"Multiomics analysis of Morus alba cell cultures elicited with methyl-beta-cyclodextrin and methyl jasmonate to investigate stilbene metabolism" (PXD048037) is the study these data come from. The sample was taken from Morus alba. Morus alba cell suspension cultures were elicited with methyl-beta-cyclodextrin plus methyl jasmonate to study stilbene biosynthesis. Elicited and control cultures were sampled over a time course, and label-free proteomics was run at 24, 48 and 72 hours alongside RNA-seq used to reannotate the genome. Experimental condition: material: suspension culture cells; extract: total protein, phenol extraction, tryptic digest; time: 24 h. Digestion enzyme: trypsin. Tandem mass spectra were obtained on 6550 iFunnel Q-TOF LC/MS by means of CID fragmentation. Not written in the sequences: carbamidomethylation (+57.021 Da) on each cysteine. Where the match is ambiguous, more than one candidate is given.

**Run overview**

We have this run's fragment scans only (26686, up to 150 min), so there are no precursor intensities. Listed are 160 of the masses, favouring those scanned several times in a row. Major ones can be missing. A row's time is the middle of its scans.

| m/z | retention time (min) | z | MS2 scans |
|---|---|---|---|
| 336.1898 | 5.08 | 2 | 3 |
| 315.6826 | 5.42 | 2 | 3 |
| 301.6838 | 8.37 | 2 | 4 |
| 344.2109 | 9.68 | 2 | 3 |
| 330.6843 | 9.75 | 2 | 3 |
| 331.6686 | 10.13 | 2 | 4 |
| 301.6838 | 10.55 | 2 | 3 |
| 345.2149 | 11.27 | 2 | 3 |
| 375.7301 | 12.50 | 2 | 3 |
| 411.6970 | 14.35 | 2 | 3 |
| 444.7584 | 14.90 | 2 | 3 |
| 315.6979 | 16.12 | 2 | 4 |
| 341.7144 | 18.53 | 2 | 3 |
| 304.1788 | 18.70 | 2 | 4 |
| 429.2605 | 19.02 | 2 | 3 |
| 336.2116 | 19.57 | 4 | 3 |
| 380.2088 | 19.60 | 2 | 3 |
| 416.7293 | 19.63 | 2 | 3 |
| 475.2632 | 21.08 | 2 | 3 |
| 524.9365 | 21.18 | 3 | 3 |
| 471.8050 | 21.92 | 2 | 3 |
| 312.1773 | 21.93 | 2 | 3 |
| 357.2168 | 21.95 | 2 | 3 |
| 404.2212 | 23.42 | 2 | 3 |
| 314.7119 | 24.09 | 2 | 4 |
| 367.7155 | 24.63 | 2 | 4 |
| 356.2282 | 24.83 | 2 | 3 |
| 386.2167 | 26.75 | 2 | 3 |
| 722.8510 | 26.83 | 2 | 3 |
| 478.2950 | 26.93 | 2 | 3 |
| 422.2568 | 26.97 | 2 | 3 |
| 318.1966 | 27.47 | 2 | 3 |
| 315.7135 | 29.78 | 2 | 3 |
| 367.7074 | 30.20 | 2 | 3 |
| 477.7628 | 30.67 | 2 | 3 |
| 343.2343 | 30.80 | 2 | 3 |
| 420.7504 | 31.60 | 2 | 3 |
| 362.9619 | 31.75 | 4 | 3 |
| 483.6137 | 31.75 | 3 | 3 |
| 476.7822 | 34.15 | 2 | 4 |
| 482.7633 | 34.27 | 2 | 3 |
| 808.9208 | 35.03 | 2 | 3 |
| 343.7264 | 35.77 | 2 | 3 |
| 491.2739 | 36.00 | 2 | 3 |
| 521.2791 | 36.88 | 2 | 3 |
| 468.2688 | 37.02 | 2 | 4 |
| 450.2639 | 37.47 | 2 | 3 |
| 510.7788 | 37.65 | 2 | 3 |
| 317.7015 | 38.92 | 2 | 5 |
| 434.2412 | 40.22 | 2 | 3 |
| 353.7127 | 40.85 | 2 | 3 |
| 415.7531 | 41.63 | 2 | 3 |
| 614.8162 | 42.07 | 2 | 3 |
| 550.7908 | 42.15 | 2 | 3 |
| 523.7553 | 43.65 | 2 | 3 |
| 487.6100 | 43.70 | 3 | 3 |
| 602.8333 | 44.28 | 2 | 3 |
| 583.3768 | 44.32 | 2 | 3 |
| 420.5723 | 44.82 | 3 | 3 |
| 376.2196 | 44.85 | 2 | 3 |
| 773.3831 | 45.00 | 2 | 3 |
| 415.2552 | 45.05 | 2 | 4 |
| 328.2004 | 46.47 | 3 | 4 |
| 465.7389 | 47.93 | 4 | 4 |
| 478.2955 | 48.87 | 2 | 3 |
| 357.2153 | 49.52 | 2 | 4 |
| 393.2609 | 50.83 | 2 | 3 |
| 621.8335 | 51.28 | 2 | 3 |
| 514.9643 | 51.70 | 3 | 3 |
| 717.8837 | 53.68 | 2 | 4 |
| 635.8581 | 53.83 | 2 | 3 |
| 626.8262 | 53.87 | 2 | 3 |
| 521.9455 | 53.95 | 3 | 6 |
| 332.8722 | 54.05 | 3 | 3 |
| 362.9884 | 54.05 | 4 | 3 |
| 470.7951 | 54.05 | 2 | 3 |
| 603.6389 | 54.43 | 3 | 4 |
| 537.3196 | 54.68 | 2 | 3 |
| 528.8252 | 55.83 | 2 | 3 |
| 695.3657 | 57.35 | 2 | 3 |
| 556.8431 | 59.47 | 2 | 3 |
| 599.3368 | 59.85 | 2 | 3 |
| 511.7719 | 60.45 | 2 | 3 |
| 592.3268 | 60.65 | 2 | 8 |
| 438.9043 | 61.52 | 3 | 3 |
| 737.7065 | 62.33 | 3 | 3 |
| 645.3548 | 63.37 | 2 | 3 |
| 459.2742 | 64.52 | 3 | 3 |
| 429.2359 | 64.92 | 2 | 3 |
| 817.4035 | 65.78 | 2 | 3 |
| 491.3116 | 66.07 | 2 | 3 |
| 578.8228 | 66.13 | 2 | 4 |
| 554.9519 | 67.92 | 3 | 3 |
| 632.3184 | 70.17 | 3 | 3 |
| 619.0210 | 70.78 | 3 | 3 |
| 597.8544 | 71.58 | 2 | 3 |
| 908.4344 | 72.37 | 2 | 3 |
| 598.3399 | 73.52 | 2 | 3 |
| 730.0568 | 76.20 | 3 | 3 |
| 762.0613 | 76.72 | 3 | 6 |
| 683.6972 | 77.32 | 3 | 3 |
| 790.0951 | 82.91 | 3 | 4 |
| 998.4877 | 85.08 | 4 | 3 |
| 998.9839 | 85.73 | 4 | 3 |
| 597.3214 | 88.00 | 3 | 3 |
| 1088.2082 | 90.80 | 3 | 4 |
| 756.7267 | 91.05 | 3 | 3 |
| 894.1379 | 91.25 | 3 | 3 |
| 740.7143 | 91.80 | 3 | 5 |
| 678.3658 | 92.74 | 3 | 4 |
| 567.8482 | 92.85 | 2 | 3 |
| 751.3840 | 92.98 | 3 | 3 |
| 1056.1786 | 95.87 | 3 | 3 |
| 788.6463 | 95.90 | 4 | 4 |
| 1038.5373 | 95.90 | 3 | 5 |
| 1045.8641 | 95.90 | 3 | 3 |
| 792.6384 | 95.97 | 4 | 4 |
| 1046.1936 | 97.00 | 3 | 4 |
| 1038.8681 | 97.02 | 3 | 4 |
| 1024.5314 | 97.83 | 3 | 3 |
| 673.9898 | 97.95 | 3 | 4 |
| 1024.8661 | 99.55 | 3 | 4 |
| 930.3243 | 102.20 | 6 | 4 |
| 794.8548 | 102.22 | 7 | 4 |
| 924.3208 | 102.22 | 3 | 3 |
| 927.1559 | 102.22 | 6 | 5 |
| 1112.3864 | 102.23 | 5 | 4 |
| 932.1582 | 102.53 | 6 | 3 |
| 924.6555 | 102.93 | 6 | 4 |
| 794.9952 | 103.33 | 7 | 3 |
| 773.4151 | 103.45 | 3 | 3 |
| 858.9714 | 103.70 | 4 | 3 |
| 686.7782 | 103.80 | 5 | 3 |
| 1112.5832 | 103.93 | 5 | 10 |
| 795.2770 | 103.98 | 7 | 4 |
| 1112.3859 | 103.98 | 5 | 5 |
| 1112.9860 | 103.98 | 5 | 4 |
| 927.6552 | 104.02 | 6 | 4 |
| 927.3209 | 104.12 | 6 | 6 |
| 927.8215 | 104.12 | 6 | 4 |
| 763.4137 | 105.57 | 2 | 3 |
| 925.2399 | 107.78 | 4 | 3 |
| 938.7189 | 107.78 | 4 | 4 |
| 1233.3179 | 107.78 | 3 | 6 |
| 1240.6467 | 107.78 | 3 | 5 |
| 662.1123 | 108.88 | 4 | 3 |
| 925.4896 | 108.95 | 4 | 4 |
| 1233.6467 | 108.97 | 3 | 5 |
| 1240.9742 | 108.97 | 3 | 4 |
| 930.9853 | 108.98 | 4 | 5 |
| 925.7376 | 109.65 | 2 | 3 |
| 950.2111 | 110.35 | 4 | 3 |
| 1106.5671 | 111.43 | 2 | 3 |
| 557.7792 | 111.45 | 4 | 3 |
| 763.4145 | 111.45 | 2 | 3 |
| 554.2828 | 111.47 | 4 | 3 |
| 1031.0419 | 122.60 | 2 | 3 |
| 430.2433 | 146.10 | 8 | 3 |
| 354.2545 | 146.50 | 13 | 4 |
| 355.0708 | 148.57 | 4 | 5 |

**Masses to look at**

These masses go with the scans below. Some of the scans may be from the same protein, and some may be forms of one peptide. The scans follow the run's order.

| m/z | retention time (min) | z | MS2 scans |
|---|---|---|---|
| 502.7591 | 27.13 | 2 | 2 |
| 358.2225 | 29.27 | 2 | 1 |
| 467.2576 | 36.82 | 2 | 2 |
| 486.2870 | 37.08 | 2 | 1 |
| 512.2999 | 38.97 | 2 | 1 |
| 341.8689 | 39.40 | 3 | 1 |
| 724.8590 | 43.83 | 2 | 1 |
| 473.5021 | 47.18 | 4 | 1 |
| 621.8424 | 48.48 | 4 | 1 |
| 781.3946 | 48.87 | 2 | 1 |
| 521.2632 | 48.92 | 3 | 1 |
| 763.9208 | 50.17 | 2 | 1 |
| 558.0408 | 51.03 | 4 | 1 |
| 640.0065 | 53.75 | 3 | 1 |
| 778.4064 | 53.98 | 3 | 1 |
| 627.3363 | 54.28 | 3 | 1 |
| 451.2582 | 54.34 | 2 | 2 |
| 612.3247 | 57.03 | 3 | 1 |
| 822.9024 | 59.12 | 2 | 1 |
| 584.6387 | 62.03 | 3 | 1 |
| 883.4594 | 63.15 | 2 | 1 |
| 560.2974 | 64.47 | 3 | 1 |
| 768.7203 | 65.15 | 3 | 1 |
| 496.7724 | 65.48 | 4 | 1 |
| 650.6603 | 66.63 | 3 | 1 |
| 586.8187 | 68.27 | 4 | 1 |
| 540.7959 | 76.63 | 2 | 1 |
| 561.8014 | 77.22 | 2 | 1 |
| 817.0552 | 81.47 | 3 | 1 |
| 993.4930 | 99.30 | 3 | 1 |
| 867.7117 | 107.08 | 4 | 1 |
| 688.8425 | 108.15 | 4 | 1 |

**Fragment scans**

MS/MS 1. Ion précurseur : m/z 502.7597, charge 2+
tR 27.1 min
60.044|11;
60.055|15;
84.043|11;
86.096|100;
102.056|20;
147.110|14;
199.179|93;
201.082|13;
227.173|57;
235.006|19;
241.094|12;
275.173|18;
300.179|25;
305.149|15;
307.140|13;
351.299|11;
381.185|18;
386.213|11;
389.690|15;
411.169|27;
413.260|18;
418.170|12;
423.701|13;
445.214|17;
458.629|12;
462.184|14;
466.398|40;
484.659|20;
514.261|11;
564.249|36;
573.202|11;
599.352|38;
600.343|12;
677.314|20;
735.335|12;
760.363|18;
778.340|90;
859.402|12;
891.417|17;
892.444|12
Annotated peaks: 147.110 y1 +K; 307.140 y2 +C; 564.249 y4 +EQ; 778.340 y6 +DV; 891.417 y7 +L; 227.173 b2 +IL; 418.170 y3-NH3; 199.179 a2; 84.043 immonium E-H2O; 86.096 immonium L/I
First choice: ILDVEQCK
Match confidence: 99%
Also possible: none found
From: Leucine aminopeptidase 3 (L484_002874, W9RX96, Morus notabilis)

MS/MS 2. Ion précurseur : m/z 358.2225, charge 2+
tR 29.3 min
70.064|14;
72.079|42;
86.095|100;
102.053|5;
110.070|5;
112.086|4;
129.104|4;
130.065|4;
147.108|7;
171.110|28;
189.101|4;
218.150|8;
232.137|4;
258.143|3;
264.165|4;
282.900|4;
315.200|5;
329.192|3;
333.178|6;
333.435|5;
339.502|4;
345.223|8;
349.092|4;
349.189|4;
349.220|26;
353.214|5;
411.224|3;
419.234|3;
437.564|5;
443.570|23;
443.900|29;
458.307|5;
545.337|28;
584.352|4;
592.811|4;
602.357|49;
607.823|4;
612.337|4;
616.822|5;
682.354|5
Annotated peaks: 232.137 y2 +GR; 345.223 y3 +I; 458.307 y4 +I; 545.337 y5 +S; 602.357 y6 +G; 171.110 b2 +IG; 258.143 b3 +S; 264.165 y5-H2O²⁺; 584.352 y6-H2O; 353.214 b4-H2O; 349.220 parent-H2O²⁺; 86.095 immonium L/I; 112.086 immonium R-NH3
First choice: IGSIIGR
Match confidence: 65%
Also possible: LGSILGR 25%
Leucine and isoleucine cannot be told apart here.
From: KH domain-containing protein (L484_013579, W9QPS3, Morus notabilis)

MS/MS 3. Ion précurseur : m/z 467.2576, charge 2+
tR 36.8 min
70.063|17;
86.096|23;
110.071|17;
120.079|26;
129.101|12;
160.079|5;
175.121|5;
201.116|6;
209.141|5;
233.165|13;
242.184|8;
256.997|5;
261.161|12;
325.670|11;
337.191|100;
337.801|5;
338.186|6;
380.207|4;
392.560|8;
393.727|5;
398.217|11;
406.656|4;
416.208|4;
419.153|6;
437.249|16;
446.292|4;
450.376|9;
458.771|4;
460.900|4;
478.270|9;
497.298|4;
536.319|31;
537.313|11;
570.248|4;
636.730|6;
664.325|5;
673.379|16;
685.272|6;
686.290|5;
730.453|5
Annotated peaks: 175.121 y1 +R; 338.186 y2 +Y; 437.249 y3 +V; 536.319 y4 +V; 673.379 y5 +H; 337.191 y5²⁺; 86.096 immonium L/I; 110.071 immonium H
First choice: M[+15.9949]LHVVYR
Match confidence: 90%
Also possible: none found
From: Lactoylglutathione lyase (L484_007241, W9RCC9, Morus notabilis)

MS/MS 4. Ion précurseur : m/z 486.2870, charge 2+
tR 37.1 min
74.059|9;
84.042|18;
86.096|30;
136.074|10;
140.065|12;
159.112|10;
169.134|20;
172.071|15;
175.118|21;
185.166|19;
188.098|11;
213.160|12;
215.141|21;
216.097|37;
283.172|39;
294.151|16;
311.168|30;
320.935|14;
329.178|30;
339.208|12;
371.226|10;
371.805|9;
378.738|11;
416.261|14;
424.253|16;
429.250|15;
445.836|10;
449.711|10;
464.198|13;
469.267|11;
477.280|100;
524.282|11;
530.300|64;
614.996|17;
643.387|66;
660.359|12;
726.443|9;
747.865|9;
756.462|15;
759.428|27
Annotated peaks: 175.118 y1 +R; 416.261 y3 +QI; 530.300 y4 +N; 643.387 y5 +I; 756.462 y6 +I; 378.738 y6²⁺; 216.097 b3 +GGT; 329.178 b4 +I; 311.168 b4-H2O; 424.253 b5-H2O; 188.098 a3; 477.280 parent-H2O²⁺; 74.059 immonium T; 84.042 immonium Q-NH3; 86.096 immonium L/I
First choice: GGTIINQIR
Match confidence: 99%
Also possible: none found
From: KH domain-containing protein (L484_013579, W9QPS3, Morus notabilis)

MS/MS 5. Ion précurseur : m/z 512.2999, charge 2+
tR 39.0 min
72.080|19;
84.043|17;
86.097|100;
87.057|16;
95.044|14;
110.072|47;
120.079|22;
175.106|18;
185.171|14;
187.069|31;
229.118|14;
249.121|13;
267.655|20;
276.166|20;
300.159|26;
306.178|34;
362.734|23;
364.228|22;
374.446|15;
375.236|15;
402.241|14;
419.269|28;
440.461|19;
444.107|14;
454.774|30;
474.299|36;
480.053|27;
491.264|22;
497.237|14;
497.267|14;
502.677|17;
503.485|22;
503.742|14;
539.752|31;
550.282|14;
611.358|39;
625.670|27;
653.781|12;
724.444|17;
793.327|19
Annotated peaks: 276.166 y2 +TR; 375.236 y3 +V; 474.299 y4 +V; 611.358 y5 +H; 724.444 y6 +I; 419.269 y7²⁺ +L; 187.069 b2 +DA; 300.159 b3 +L; 72.080 immonium V; 86.097 immonium L/I; 110.072 immonium H
First choice: DALIHVVTR
Match confidence: 99%
Also possible: none found
From: KH domain-containing protein (L484_013579, W9QPS3, Morus notabilis)

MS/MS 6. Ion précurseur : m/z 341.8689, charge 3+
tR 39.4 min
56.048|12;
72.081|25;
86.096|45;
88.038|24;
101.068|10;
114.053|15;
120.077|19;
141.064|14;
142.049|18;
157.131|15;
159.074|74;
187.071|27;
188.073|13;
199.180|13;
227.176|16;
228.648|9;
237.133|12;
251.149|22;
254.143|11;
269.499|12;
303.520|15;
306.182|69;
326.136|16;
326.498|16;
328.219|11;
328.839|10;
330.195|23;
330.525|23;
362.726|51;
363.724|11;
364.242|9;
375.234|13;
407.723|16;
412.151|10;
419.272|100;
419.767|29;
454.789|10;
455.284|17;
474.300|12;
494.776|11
Same neutral mass as scan 5, at another charge and at about the same time. Recurring here: that scan's b2, y3, y4 and y7²⁺.
Annotated peaks: 375.234 y3 +VTR; 474.300 y4 +V; 306.182 y5²⁺ +H; 362.726 y6²⁺ +I; 419.272 y7²⁺ +L; 454.789 y8²⁺ +A; 187.071 b2 +DA; 228.648 y4-H2O²⁺; 88.038 a1; 159.074 a2; 199.180 int. LI-CO; 227.176 int. LI; 237.133 int. HV; 251.149 int. IH; 72.081 immonium V; 86.096 immonium L/I
First choice: DALIHVVTR
Match confidence: 99%
Also possible: none found
From: KH domain-containing protein (L484_013579, W9QPS3, Morus notabilis)

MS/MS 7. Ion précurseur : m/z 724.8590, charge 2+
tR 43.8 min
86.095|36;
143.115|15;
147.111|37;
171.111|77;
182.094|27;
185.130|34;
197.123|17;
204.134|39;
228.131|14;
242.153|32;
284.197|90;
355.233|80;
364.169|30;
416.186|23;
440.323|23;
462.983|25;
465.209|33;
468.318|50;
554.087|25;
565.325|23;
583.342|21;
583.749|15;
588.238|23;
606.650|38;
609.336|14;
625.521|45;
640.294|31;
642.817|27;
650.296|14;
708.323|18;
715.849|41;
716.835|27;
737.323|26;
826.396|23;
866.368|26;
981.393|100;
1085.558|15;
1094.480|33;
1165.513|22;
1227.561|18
Annotated peaks: 147.111 y1 +K; 204.134 y2 +G; 364.169 y3 +C; 465.209 y4 +T; 650.296 y6 +NA; 737.323 y7 +S; 866.368 y8 +E; 981.393 y9 +D; 1094.480 y10 +I; 1165.513 y11 +A; 171.111 b2 +GI; 284.197 b3 +L; 355.233 b4 +A; 468.318 b5 +I; 583.342 b6 +D; 1085.558 b11; 565.325 b6-H2O; 1227.561 b12-H2O; 440.323 a5; 715.849 parent-H2O²⁺; 86.095 immonium L/I
First choice: GILAIDESNATCGK
Match confidence: 99%
Also possible: none found
From: Fructose-bisphosphate aldolase (L484_025843, W9R2N5, Morus notabilis)

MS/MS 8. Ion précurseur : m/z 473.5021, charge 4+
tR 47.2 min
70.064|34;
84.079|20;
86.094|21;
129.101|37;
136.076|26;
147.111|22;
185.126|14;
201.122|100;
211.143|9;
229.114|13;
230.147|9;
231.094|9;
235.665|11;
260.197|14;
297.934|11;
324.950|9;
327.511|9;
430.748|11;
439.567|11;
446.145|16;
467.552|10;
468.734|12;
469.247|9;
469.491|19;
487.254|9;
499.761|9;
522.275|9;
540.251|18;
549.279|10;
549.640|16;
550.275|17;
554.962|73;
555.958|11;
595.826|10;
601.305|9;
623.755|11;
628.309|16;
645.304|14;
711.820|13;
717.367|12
Annotated peaks: 147.111 y1 +K; 260.197 y2 +L; 430.748 y7²⁺; 717.367 y12²⁺; 554.962 y14³⁺ +TK; 129.101 y1-H2O; 645.304 b11-H2O²⁺; 201.122 a2; 469.247 parent-NH3⁴⁺; 211.143 int. PI; 70.064 immonium P; 86.094 immonium L/I
First choice: DLTKDENSKFENPILK
Match confidence: 90%
Also possible: none found
From: Leucine aminopeptidase 3 (L484_002874, W9RX96, Morus notabilis)

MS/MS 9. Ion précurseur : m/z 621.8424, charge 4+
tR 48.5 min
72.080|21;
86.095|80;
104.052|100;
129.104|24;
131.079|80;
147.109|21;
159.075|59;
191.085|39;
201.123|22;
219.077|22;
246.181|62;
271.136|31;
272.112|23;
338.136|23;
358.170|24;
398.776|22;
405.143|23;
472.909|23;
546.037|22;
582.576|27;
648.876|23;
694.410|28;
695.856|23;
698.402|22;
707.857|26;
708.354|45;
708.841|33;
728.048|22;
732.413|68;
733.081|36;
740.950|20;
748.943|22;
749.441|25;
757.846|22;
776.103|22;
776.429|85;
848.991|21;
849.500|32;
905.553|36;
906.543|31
Annotated peaks: 246.181 y2 +VK; 648.876 y11²⁺; 698.402 y12²⁺ +V; 748.943 y13²⁺ +T; 848.991 y15²⁺ +TV; 905.553 y16²⁺ +L; 732.413 y20³⁺; 776.103 y21³⁺ +M; 159.075 b2 +AS; 405.143 b4 +MD; 131.079 a2; 191.085 int. SM-CO; 201.123 int. TV; 219.077 int. SM; 72.080 immonium V; 86.095 immonium L/I; 104.052 immonium M; 749.441 y13²⁺ M+1; 849.500 y15²⁺ M+1
First choice: ASMDNGVLTVTVPKEEVKKPDVK
Match confidence: 90%
Also possible: none found
From: SHSP domain-containing protein (L484_006026, W9QE87, Morus notabilis)

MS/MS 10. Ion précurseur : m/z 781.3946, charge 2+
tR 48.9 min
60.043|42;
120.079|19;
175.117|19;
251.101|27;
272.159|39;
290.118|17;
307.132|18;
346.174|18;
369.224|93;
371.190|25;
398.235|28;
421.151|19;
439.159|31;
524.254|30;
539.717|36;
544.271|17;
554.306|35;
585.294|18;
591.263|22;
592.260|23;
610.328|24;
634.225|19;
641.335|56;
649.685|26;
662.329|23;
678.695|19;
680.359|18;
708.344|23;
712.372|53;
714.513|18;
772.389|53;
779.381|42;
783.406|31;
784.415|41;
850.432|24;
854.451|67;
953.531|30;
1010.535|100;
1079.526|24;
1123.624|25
Annotated peaks: 175.117 y1 +R; 369.224 y3 +PP; 554.306 y5 +AN; 641.335 y6 +S; 712.372 y7 +A; 783.406 y8 +A; 854.451 y9 +A; 953.531 y10 +V; 1010.535 y11 +G; 1123.624 y12 +L; 439.159 b4; 708.344 b7 +LGV; 779.381 b8 +A; 1079.526 b12; 421.151 b4-H2O; 591.263 b6-H2O; 772.389 parent-H2O²⁺; 251.101 int. SY; 60.043 immonium S
First choice: MGSYLGVAAASANPPR
Match confidence: 99%
Also possible: none found
From: Leucine aminopeptidase 3 (L484_002874, W9RX96, Morus notabilis)

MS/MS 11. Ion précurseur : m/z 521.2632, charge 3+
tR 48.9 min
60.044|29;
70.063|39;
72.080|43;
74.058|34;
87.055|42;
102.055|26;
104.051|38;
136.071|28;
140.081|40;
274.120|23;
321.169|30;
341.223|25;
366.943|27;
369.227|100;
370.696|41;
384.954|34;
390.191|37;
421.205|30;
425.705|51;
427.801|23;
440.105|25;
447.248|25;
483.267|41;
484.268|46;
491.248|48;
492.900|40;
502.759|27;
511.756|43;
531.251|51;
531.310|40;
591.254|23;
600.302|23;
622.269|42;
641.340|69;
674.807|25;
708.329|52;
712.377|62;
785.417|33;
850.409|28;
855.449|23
Same neutral mass as scan 10, in a different charge state and at about the same time. Recurring here: scan 10's b7, y3, y6 and y7.
Annotated peaks: 369.227 y3 +PPR; 483.267 y4 +N; 641.340 y6 +SA; 321.169 y6²⁺; 712.377 y7 +A; 708.329 b7; 850.409 b9 +AA; 591.254 b6-H2O; 421.205 int. GSYL; 60.044 immonium S; 70.063 immonium P; 72.080 immonium V; 87.055 immonium N; 104.051 immonium M
First choice: MGSYLGVAAASANPPR
Match confidence: 90%
Also possible: none found
From: Leucine aminopeptidase 3 (L484_002874, W9RX96, Morus notabilis)

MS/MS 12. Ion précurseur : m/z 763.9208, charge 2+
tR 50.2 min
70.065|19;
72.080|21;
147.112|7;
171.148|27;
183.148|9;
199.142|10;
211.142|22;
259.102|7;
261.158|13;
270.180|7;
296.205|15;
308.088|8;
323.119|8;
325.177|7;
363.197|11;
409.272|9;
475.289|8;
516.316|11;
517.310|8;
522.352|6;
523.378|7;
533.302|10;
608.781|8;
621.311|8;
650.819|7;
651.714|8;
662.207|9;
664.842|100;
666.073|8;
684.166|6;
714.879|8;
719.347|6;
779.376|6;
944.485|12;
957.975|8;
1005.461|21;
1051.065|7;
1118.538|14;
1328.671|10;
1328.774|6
Annotated peaks: 363.197 y3 +STR; 533.302 y5 +AV; 1005.461 y9; 1118.538 y10 +L; 1328.671 y12 +PI; 664.842 y12²⁺; 199.142 b2 +VV; 171.148 a2; 183.148 int. PI-CO; 211.142 int. PI; 70.065 immonium P; 72.080 immonium V
First choice: VVPILNENDAVSTR
Match confidence: 90%
Also possible: none found
From: Delta-1-pyrroline-5-carboxylate synthetase (P5CS, L7YHV5, Morus alba)

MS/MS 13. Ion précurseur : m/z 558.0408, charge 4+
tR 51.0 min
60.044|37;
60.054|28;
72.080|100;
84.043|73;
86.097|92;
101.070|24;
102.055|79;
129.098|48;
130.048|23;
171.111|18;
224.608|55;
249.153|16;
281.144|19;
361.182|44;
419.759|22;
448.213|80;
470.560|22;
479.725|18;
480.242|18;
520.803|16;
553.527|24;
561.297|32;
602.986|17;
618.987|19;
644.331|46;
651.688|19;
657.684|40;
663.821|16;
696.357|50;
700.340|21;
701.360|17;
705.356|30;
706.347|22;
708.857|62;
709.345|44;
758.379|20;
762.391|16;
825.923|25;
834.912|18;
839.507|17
Annotated peaks: 361.182 y3 +GER; 448.213 y4 +S; 224.608 y4²⁺; 561.297 y5 +I; 644.331 y11²⁺; 708.857 y12²⁺ +E; 758.379 y13²⁺ +V; 657.684 y17³⁺; 834.912 b14²⁺; 520.803 y9-NH3²⁺; 700.340 y12-NH3²⁺; 696.357 b6-H2O; 705.356 b12-H2O²⁺; 762.391 b13-NH3²⁺; 825.923 b14-H2O²⁺; 102.055 a1; 553.527 parent-H2O⁴⁺; 60.044 immonium S; 72.080 immonium V; 84.043 immonium E-H2O; 86.097 immonium L/I; 101.070 immonium Q
First choice: EEVKVEVEDDRVLQISGER
Match confidence: 90%
Also possible: none found
From: SHSP domain-containing protein (L484_006026, W9QE87, Morus notabilis)

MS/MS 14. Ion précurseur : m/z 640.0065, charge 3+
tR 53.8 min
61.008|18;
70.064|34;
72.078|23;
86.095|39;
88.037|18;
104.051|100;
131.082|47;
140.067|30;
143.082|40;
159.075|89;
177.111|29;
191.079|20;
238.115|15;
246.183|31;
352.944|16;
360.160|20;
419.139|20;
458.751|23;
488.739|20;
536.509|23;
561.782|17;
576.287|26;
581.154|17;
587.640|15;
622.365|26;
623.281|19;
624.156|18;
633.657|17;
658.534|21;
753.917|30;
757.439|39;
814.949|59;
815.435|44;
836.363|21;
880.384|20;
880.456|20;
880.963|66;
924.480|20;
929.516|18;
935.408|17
Annotated peaks: none
First choice: no peptide assigned

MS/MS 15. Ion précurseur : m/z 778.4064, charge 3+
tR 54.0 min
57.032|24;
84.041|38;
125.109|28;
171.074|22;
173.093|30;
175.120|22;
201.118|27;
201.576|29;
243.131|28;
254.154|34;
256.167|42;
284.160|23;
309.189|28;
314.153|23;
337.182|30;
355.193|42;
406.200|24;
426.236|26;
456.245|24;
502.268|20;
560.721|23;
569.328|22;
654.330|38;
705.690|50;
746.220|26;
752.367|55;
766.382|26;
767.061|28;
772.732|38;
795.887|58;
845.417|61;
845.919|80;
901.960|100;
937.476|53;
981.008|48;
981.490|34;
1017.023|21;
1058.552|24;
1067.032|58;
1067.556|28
Annotated peaks: 175.120 y1 +R; 752.367 y13²⁺; 795.887 y14²⁺ +S; 845.417 y15²⁺ +V; 901.960 y16²⁺ +I; 937.476 y17²⁺ +A; 981.008 y18²⁺ +S; 1067.032 y20²⁺ +TA; 284.160 b3-H2O; 355.193 b4-H2O; 772.732 parent-NH3³⁺; 845.919 y15²⁺ M+1
First choice: LSTASAIVSGTVLGTHDDNRYR
Match confidence: 90%
Also possible: none found
From: Leucine aminopeptidase 3 (L484_002874, W9RX96, Morus notabilis)

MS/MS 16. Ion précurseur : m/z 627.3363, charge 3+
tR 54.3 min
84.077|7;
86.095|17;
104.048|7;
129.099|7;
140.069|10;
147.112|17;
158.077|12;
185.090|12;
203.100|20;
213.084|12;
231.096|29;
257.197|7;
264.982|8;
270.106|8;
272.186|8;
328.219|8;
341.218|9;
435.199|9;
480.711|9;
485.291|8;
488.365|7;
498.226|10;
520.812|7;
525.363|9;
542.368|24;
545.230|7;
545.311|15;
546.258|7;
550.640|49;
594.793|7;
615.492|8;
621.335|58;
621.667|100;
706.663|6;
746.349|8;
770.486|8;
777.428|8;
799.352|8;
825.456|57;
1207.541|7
Annotated peaks: 147.112 y1 +K; 542.368 y5; 770.486 y7 +DL; 485.291 y9²⁺ +QA; 825.456 y15²⁺; 550.640 y15³⁺; 231.096 b2 +ET; 257.197 y2-H2O; 213.084 b2-H2O; 746.349 b7-H2O; 1207.541 b11-H2O; 203.100 a2; 621.335 parent-H2O³⁺; 621.667 parent-NH3³⁺; 435.199 int. PEAH; 86.095 immonium L/I
First choice: ETPEAHVFQADLPGLKK
Match confidence: 90%
Also possible: none found
From: SHSP domain-containing protein (L484_006026, W9QE87, Morus notabilis)

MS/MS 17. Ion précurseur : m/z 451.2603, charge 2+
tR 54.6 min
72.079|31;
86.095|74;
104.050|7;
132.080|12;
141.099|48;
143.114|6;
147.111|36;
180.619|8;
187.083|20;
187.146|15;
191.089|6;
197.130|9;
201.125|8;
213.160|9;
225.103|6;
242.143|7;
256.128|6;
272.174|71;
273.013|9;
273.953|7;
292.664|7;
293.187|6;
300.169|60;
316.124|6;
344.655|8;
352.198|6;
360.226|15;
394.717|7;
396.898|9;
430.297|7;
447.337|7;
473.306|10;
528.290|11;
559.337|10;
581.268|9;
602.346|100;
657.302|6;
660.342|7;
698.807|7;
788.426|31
Annotated peaks: 147.111 y1 +K; 360.226 y3 +NV; 473.306 y4 +I; 602.346 y5 +E; 788.426 y6 +W; 394.717 y6²⁺; 300.169 b2 +LW; 272.174 a2; 72.079 immonium V; 86.095 immonium L/I
First choice: LWEINVK
Match confidence: 98%
Also possible: none found
From: Dehydrogenase/reductase SDR family member 4 (L484_013612, W9QX41, Morus notabilis)

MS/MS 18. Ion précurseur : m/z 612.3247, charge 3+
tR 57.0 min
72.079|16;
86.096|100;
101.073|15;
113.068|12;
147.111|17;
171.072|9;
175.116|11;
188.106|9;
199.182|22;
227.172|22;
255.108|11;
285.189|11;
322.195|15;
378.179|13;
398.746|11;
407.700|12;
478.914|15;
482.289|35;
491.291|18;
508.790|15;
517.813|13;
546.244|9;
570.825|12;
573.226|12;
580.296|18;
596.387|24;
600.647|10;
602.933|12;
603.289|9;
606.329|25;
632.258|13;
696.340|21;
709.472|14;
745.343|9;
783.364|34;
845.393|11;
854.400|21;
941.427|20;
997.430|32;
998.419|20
Annotated peaks: 175.116 y1 +R; 696.340 y6; 783.364 y7 +S; 854.400 y8 +A; 941.427 y9 +S; 596.387 b6; 709.472 b7 +L; 491.291 b10²⁺ +GQS; 482.289 b10-H2O²⁺; 517.813 b11-H2O²⁺; 606.329 parent-H2O³⁺; 72.079 immonium V; 86.096 immonium L/I
First choice: RVGLIGLGQSASSTADFR
Match confidence: 90%
Also possible: none found
From: Leucine aminopeptidase 3 (L484_002874, W9RX96, Morus notabilis)

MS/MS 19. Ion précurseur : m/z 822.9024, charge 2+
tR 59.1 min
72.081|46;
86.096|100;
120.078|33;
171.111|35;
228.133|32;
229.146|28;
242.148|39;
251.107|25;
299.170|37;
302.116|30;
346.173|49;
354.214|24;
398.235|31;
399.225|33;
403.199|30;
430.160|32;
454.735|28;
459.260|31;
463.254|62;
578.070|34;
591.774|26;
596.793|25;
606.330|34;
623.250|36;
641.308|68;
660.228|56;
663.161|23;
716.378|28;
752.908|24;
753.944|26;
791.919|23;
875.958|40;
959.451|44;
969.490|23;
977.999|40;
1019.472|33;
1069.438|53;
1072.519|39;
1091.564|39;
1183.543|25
Annotated peaks: 623.250 y6; 1069.438 y11; 591.774 y12²⁺ +I; 641.308 y13²⁺ +V; 251.107 b2 +YS; 463.254 b4 +IV; 346.173 b3-H2O; 228.133 int. IGG; 299.170 int. IGGA; 72.081 immonium V; 86.096 immonium L/I; 120.078 immonium F
First choice: YSIVIGGANFGCGSSR
Match confidence: 90%
Also possible: none found
From: 3-isopropylmalate dehydratase small subunit (L484_024082, W9RQ13, Morus notabilis)

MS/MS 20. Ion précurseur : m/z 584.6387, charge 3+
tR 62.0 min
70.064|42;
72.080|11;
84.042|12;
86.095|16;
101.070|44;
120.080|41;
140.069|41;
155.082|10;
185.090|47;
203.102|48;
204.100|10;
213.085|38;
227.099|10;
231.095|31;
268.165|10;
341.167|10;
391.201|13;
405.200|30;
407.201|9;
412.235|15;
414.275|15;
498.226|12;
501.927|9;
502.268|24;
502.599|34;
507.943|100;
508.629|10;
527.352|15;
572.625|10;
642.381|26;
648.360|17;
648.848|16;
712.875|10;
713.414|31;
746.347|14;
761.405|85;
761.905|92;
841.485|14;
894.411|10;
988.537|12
Against scan 16, this peptide measures about 128.09 Da lighter. The peaks in common include that scan's b2. Shifted by that mass, divided by the ion's charge: that scan's y5 to 414.275 (y4 here), y7 to 642.381 (y6 here), y15²⁺ to 761.405 (y14²⁺ here).
Annotated peaks: 414.275 y4; 527.352 y5 +L; 642.381 y6 +D; 713.414 y7 +A; 841.485 y8 +Q; 988.537 y9 +F; 648.360 y12²⁺ +AHV; 712.875 y13²⁺ +E; 761.405 y14²⁺ +P; 231.095 b2 +ET; 412.235 y8-H2O²⁺; 213.085 b2-H2O; 746.347 b7-H2O; 203.102 a2; 155.082 int. PG; 227.099 int. PE; 268.165 int. LPG; 70.064 immonium P; 72.080 immonium V; 86.095 immonium L/I; 101.070 immonium Q; 120.080 immonium F; 761.905 y14²⁺ M+1
First choice: ETPEAHVFQADLPGLK
Match confidence: 99%
Also possible: none found
From: SHSP domain-containing protein (L484_006026, W9QE87, Morus notabilis)

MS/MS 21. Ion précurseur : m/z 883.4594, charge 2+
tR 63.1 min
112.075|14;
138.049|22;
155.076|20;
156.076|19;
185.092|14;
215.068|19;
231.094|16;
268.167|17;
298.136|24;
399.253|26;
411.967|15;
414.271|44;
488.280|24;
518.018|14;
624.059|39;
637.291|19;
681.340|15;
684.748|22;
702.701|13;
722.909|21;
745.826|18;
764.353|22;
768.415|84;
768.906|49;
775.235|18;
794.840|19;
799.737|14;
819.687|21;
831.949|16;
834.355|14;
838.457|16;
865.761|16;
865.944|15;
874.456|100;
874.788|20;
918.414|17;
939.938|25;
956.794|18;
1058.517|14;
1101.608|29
Annotated peaks: none
First choice: unidentified

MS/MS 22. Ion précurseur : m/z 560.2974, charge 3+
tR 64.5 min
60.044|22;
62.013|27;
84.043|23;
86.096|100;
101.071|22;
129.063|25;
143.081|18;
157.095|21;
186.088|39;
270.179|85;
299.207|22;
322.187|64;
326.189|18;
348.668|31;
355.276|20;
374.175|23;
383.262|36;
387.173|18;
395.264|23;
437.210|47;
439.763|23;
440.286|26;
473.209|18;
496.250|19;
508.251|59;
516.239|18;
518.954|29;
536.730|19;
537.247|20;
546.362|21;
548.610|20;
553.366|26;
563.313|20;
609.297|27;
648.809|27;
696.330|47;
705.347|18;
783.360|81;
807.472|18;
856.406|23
Annotated peaks: 322.187 y2 +FR; 437.210 y3 +D; 508.251 y4 +A; 609.297 y5 +T; 696.330 y6 +S; 348.668 y6²⁺; 783.360 y7 +S; 648.809 y13²⁺; 705.347 y14²⁺ +I; 157.095 b2 +VG; 270.179 b3 +L; 383.262 b4 +I; 440.286 b5 +G; 553.366 b6 +L; 807.472 b9-H2O; 186.088 int. GQ; 60.044 immonium S; 84.043 immonium Q-NH3; 86.096 immonium L/I; 101.071 immonium Q
First choice: VGLIGLGQSASSTADFR
Match confidence: 99%
Also possible: none found
From: Leucine aminopeptidase 3 (L484_002874, W9RX96, Morus notabilis)

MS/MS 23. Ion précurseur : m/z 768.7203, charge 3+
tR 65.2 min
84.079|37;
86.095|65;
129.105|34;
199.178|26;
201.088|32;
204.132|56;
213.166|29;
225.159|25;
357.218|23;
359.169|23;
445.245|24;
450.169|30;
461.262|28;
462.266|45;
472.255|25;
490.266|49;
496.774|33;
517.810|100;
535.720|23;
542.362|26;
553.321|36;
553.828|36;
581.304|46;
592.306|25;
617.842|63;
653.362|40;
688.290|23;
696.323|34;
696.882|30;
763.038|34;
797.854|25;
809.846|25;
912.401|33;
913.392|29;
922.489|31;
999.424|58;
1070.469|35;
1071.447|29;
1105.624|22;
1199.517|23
Annotated peaks: 204.132 y2 +GK; 696.323 y6; 912.401 y8 +SE; 999.424 y9 +S; 1070.469 y10 +A; 1199.517 y11 +E; 357.218 b3 +KLD; 581.304 b5 +SH; 461.262 b9²⁺; 517.810 b10²⁺ +L; 1105.624 b11 +A; 553.321 b11²⁺; 617.842 b12²⁺ +E; 653.362 b13²⁺ +A; 696.882 b14²⁺ +S; 225.159 b2-NH3; 763.038 parent-NH3³⁺; 201.088 int. AE; 86.095 immonium L/I
First choice: KLDSHLGGLLAEASSEEDFTGK
Match confidence: 90%
Also possible: none found
From: Leucine aminopeptidase 3 (L484_002874, W9RX96, Morus notabilis)

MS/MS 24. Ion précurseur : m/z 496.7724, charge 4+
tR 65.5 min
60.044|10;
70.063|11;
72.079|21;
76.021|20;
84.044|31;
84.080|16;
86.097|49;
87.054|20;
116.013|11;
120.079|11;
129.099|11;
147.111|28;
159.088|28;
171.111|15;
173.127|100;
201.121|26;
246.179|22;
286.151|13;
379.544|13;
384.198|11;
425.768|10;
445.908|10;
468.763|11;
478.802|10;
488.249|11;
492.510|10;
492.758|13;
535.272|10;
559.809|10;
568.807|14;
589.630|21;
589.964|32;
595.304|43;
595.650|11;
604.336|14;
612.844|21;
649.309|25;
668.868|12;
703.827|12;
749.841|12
Annotated peaks: none
First choice: not identified

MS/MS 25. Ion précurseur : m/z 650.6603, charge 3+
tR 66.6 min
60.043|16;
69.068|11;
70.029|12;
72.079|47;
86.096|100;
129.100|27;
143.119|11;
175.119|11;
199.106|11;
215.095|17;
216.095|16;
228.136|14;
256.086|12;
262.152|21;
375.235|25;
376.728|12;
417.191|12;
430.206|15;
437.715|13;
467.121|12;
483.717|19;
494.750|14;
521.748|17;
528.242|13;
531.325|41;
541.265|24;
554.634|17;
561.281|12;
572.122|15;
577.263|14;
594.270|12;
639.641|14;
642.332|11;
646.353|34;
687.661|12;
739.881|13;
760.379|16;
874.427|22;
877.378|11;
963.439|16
Annotated peaks: 175.119 y1 +R; 262.152 y2 +S; 375.235 y3 +L; 531.325 y5 +GV; 646.353 y6 +D; 874.427 y8 +NN; 577.263 b5; 963.439 b9; 228.136 int. LN; 60.043 immonium S; 72.079 immonium V; 86.096 immonium L/I
First choice: VDSQFASLDLNNDGVLSR
Match confidence: 90%
Also possible: none found
From: EF-hand domain-containing protein (L484_002674, W9RFZ5, Morus notabilis)

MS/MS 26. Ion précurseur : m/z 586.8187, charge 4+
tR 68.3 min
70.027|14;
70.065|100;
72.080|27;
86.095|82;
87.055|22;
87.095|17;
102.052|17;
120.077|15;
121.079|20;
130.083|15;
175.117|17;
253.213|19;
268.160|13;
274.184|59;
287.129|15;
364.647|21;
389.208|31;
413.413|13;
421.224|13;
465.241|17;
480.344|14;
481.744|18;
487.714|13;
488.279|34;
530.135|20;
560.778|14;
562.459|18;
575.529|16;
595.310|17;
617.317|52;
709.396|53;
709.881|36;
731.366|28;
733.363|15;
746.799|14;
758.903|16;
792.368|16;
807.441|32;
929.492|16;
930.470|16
Annotated peaks: 175.117 y1 +R; 274.184 y2 +V; 389.208 y3 +D; 488.279 y4 +V; 617.317 y5 +E; 731.366 y6 +N; 560.778 b10²⁺; 709.396 b13²⁺ +LLA; 807.441 b15²⁺ +PV; 70.065 immonium P; 72.080 immonium V; 86.095 immonium L/I; 87.055 immonium N; 120.077 immonium F
First choice: IGTLFHQDAHLLAPVNEVDVR
Match confidence: 90%
Also possible: none found
From: Delta-1-pyrroline-5-carboxylate synthetase (P5CS, L7YHV5, Morus alba)

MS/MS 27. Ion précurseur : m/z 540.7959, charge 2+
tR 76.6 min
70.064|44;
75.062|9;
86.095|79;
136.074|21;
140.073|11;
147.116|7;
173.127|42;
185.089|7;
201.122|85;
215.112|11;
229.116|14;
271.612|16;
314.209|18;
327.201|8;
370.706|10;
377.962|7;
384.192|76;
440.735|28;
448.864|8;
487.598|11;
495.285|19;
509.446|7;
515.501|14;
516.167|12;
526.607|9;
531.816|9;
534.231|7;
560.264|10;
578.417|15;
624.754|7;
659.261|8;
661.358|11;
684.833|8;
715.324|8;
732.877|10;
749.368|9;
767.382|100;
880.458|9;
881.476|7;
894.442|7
Annotated peaks: 767.382 y7; 384.192 y7²⁺; 880.458 y8 +I; 440.735 y8²⁺; 201.122 b2 +SL; 314.209 b3 +I; 215.112 y2-NH3; 749.368 y7-H2O; 173.127 a2; 185.089 int. PS; 70.064 immonium P; 86.095 immonium L/I
First choice: SLIPSFFGGR
Match confidence: 30%
Also possible: SIIPSFFGGR 30%
Leucine and isoleucine cannot be told apart here.
From: SHSP domain-containing protein (L484_006026, W9QE87, Morus notabilis), if the peptide is right

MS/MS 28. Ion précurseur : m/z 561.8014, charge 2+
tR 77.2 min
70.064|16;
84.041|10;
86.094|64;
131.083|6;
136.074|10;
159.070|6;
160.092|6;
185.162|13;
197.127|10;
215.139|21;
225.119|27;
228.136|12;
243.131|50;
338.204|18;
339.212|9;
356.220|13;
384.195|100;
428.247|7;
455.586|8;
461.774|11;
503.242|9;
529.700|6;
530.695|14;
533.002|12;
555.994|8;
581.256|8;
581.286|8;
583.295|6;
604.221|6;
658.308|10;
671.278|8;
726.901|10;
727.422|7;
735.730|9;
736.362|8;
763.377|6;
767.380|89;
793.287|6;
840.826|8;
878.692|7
Annotated peaks: 583.295 y5; 767.380 y7 +PS; 384.195 y7²⁺; 243.131 b2 +[+42.0106]-SL; 356.220 b3 +I; 225.119 b2-H2O; 338.204 b3-H2O; 215.139 a2; 70.064 immonium P; 86.094 immonium L/I
First choice: [+42.0106]-SLIPSFFGGR
Match confidence: 45%
Also possible: [+42.0106]-SIIPSFFGGR 45%
Leucine and isoleucine cannot be told apart here.
From: SHSP domain-containing protein (L484_006026, W9QE87, Morus notabilis)

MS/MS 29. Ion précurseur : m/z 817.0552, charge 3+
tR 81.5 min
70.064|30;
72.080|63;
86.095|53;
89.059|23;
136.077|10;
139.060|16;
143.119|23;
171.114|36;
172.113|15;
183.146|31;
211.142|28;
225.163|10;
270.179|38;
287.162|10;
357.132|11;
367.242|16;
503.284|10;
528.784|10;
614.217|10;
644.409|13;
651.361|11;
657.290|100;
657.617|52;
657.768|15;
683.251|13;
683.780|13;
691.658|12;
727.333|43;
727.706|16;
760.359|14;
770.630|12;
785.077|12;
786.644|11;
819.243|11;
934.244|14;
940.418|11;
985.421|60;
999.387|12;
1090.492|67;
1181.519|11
Annotated peaks: none
First choice: no confident match

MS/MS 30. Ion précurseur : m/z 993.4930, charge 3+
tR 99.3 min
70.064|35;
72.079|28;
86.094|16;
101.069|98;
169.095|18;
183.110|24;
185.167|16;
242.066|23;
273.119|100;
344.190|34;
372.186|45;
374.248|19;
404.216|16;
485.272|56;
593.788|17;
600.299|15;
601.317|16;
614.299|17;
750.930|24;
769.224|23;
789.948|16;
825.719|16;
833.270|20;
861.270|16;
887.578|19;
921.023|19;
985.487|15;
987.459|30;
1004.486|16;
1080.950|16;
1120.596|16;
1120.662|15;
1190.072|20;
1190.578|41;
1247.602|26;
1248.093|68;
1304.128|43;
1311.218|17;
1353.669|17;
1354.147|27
Annotated peaks: 1004.486 y17²⁺; 1190.072 y21²⁺; 1247.602 y22²⁺ +D; 1304.128 y23²⁺ +L; 1353.669 y24²⁺ +V; 273.119 b3 +SGQ; 372.186 b4 +V; 485.272 b5 +L; 600.299 b6 +D; 987.459 parent-H2O³⁺; 72.079 immonium V; 86.094 immonium L/I; 1190.578 y21²⁺ M+1; 1248.093 y22²⁺ M+1
First choice: SGQVLDGSNIMELVGNEEVFSNFVEHK
Match confidence: 60%
Also possible: none found
From: EF-hand domain-containing protein (L484_003233, W9QG68, Morus notabilis), if the peptide is right

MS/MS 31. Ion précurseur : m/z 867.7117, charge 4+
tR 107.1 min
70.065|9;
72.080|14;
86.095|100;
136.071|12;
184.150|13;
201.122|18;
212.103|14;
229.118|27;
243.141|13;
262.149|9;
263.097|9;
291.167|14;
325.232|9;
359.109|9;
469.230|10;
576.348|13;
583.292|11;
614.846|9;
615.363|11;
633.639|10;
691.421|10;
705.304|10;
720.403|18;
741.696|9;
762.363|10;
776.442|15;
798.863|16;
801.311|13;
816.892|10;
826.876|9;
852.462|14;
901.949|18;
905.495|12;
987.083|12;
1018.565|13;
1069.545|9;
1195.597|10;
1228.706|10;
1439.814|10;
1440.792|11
Annotated peaks: none
First choice: not identified

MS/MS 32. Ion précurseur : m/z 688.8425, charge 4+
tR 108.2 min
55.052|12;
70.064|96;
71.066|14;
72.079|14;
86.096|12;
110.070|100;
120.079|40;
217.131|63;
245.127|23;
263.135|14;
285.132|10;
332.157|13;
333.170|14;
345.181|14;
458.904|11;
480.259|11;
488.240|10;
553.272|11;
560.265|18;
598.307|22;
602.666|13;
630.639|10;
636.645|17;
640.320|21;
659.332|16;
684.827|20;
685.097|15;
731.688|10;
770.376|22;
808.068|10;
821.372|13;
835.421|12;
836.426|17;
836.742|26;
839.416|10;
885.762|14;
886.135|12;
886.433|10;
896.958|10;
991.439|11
Annotated peaks: 835.421 y7; 896.958 y15²⁺; 598.307 y15³⁺; 636.645 y16³⁺ +D; 731.688 y18³⁺ +VW; 836.742 y21³⁺ +SLD; 885.762 y22³⁺ +F; 245.127 b2 +PF; 332.157 b3 +S; 560.265 b5 +LD; 659.332 b6 +V; 839.416 y14-H2O²⁺; 217.131 a2; 285.132 int. HF; 70.064 immonium P; 72.079 immonium V; 86.096 immonium L/I; 110.070 immonium H; 120.079 immonium F; 71.066 immonium P M+1
First choice: PFSLDVWDPFKDFSVHFPSELSR
Match confidence: 70%
Also possible: none found
From: SHSP domain-containing protein (L484_006026, W9QE87, Morus notabilis), if the peptide is right

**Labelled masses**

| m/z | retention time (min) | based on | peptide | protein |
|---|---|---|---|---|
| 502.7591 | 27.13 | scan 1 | ILDVEQCK | Leucine aminopeptidase 3 (W9RX96) |
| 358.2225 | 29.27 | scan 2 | IGSIIGR (I or L uncertain) | KH domain-containing protein (W9QPS3) |
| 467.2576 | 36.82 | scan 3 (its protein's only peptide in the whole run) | M[+15.9949]LHVVYR | Lactoylglutathione lyase (W9RCC9) (rests on one peptide) |
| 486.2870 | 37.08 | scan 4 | GGTIINQIR | KH domain-containing protein (W9QPS3) |
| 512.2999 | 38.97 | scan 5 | DALIHVVTR | KH domain-containing protein (W9QPS3) |
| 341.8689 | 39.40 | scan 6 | DALIHVVTR | KH domain-containing protein (W9QPS3) |
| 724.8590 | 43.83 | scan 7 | GILAIDESNATCGK | Fructose-bisphosphate aldolase (W9R2N5) |
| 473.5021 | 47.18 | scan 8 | DLTKDENSKFENPILK | Leucine aminopeptidase 3 (W9RX96) |
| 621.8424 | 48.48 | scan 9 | ASMDNGVLTVTVPKEEVKKPDVK | SHSP domain-containing protein (W9QE87) |
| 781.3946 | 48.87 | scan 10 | MGSYLGVAAASANPPR | Leucine aminopeptidase 3 (W9RX96) |
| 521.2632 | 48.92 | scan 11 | MGSYLGVAAASANPPR | Leucine aminopeptidase 3 (W9RX96) |
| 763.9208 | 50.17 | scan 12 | VVPILNENDAVSTR | P5CS |
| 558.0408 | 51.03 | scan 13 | EEVKVEVEDDRVLQISGER | SHSP domain-containing protein (W9QE87) |
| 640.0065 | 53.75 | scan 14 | unassigned | - |
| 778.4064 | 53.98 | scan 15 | LSTASAIVSGTVLGTHDDNRYR | Leucine aminopeptidase 3 (W9RX96) |
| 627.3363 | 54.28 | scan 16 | ETPEAHVFQADLPGLKK | SHSP domain-containing protein (W9QE87) |
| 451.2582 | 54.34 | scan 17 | LWEINVK | Dehydrogenase/reductase SDR family member 4 (W9QX41) |
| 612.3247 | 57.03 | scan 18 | RVGLIGLGQSASSTADFR | Leucine aminopeptidase 3 (W9RX96) |
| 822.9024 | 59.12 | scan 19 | YSIVIGGANFGCGSSR | 3-isopropylmalate dehydratase small subunit (W9RQ13) |
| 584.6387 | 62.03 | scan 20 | ETPEAHVFQADLPGLK | SHSP domain-containing protein (W9QE87) |
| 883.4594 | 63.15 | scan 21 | unassigned | - |
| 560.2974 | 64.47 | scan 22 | VGLIGLGQSASSTADFR | Leucine aminopeptidase 3 (W9RX96) |
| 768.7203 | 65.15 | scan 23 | KLDSHLGGLLAEASSEEDFTGK | Leucine aminopeptidase 3 (W9RX96) |
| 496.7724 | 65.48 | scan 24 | unassigned | - |
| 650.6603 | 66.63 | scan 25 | VDSQFASLDLNNDGVLSR | EF-hand domain-containing protein (W9RFZ5) |
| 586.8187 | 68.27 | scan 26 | IGTLFHQDAHLLAPVNEVDVR | P5CS |
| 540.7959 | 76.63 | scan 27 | SLIPSFFGGR (only a guess) | SHSP domain-containing protein (W9QE87), if the peptide is right |
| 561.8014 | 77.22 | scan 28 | [+42.0106]-SLIPSFFGGR (I or L uncertain) | SHSP domain-containing protein (W9QE87) |
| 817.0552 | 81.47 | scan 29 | unassigned | - |
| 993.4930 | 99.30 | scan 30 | SGQVLDGSNIMELVGNEEVFSNFVEHK (uncertain) | EF-hand domain-containing protein (W9QG68), if the peptide is right |
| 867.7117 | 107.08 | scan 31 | unassigned | - |
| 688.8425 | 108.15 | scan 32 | PFSLDVWDPFKDFSVHFPSELSR (uncertain) | SHSP domain-containing protein (W9QE87), if the peptide is right |

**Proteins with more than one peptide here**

- Scans 1, 8, 10, 11, 15, 18, 22 and 23: 7 peptides of Leucine aminopeptidase 3 (L484_002874, W9RX96, Morus notabilis). These scans cover residues 101-138, 154-171, 205-226, 300-307 and 311-326 of its 579 residues.
- Scans 2, 4, 5 and 6: 3 peptides of KH domain-containing protein (L484_013579, W9QPS3, Morus notabilis). These scans cover residues 54-60, 300-308 and 431-439 of its 667 residues.
- Scans 9, 13, 16, 20 and 28: 5 peptides of SHSP domain-containing protein (L484_006026, W9QE87, Morus notabilis). These scans cover residues 2-11, 55-90 and 128-150 of its 156 residues. Scans 27 and 32 may belong here too.
- Scans 12 and 26: 2 peptides of Delta-1-pyrroline-5-carboxylate synthetase (P5CS, L7YHV5, Morus alba). These scans cover residues 149-162 and 276-296 of its 497 residues.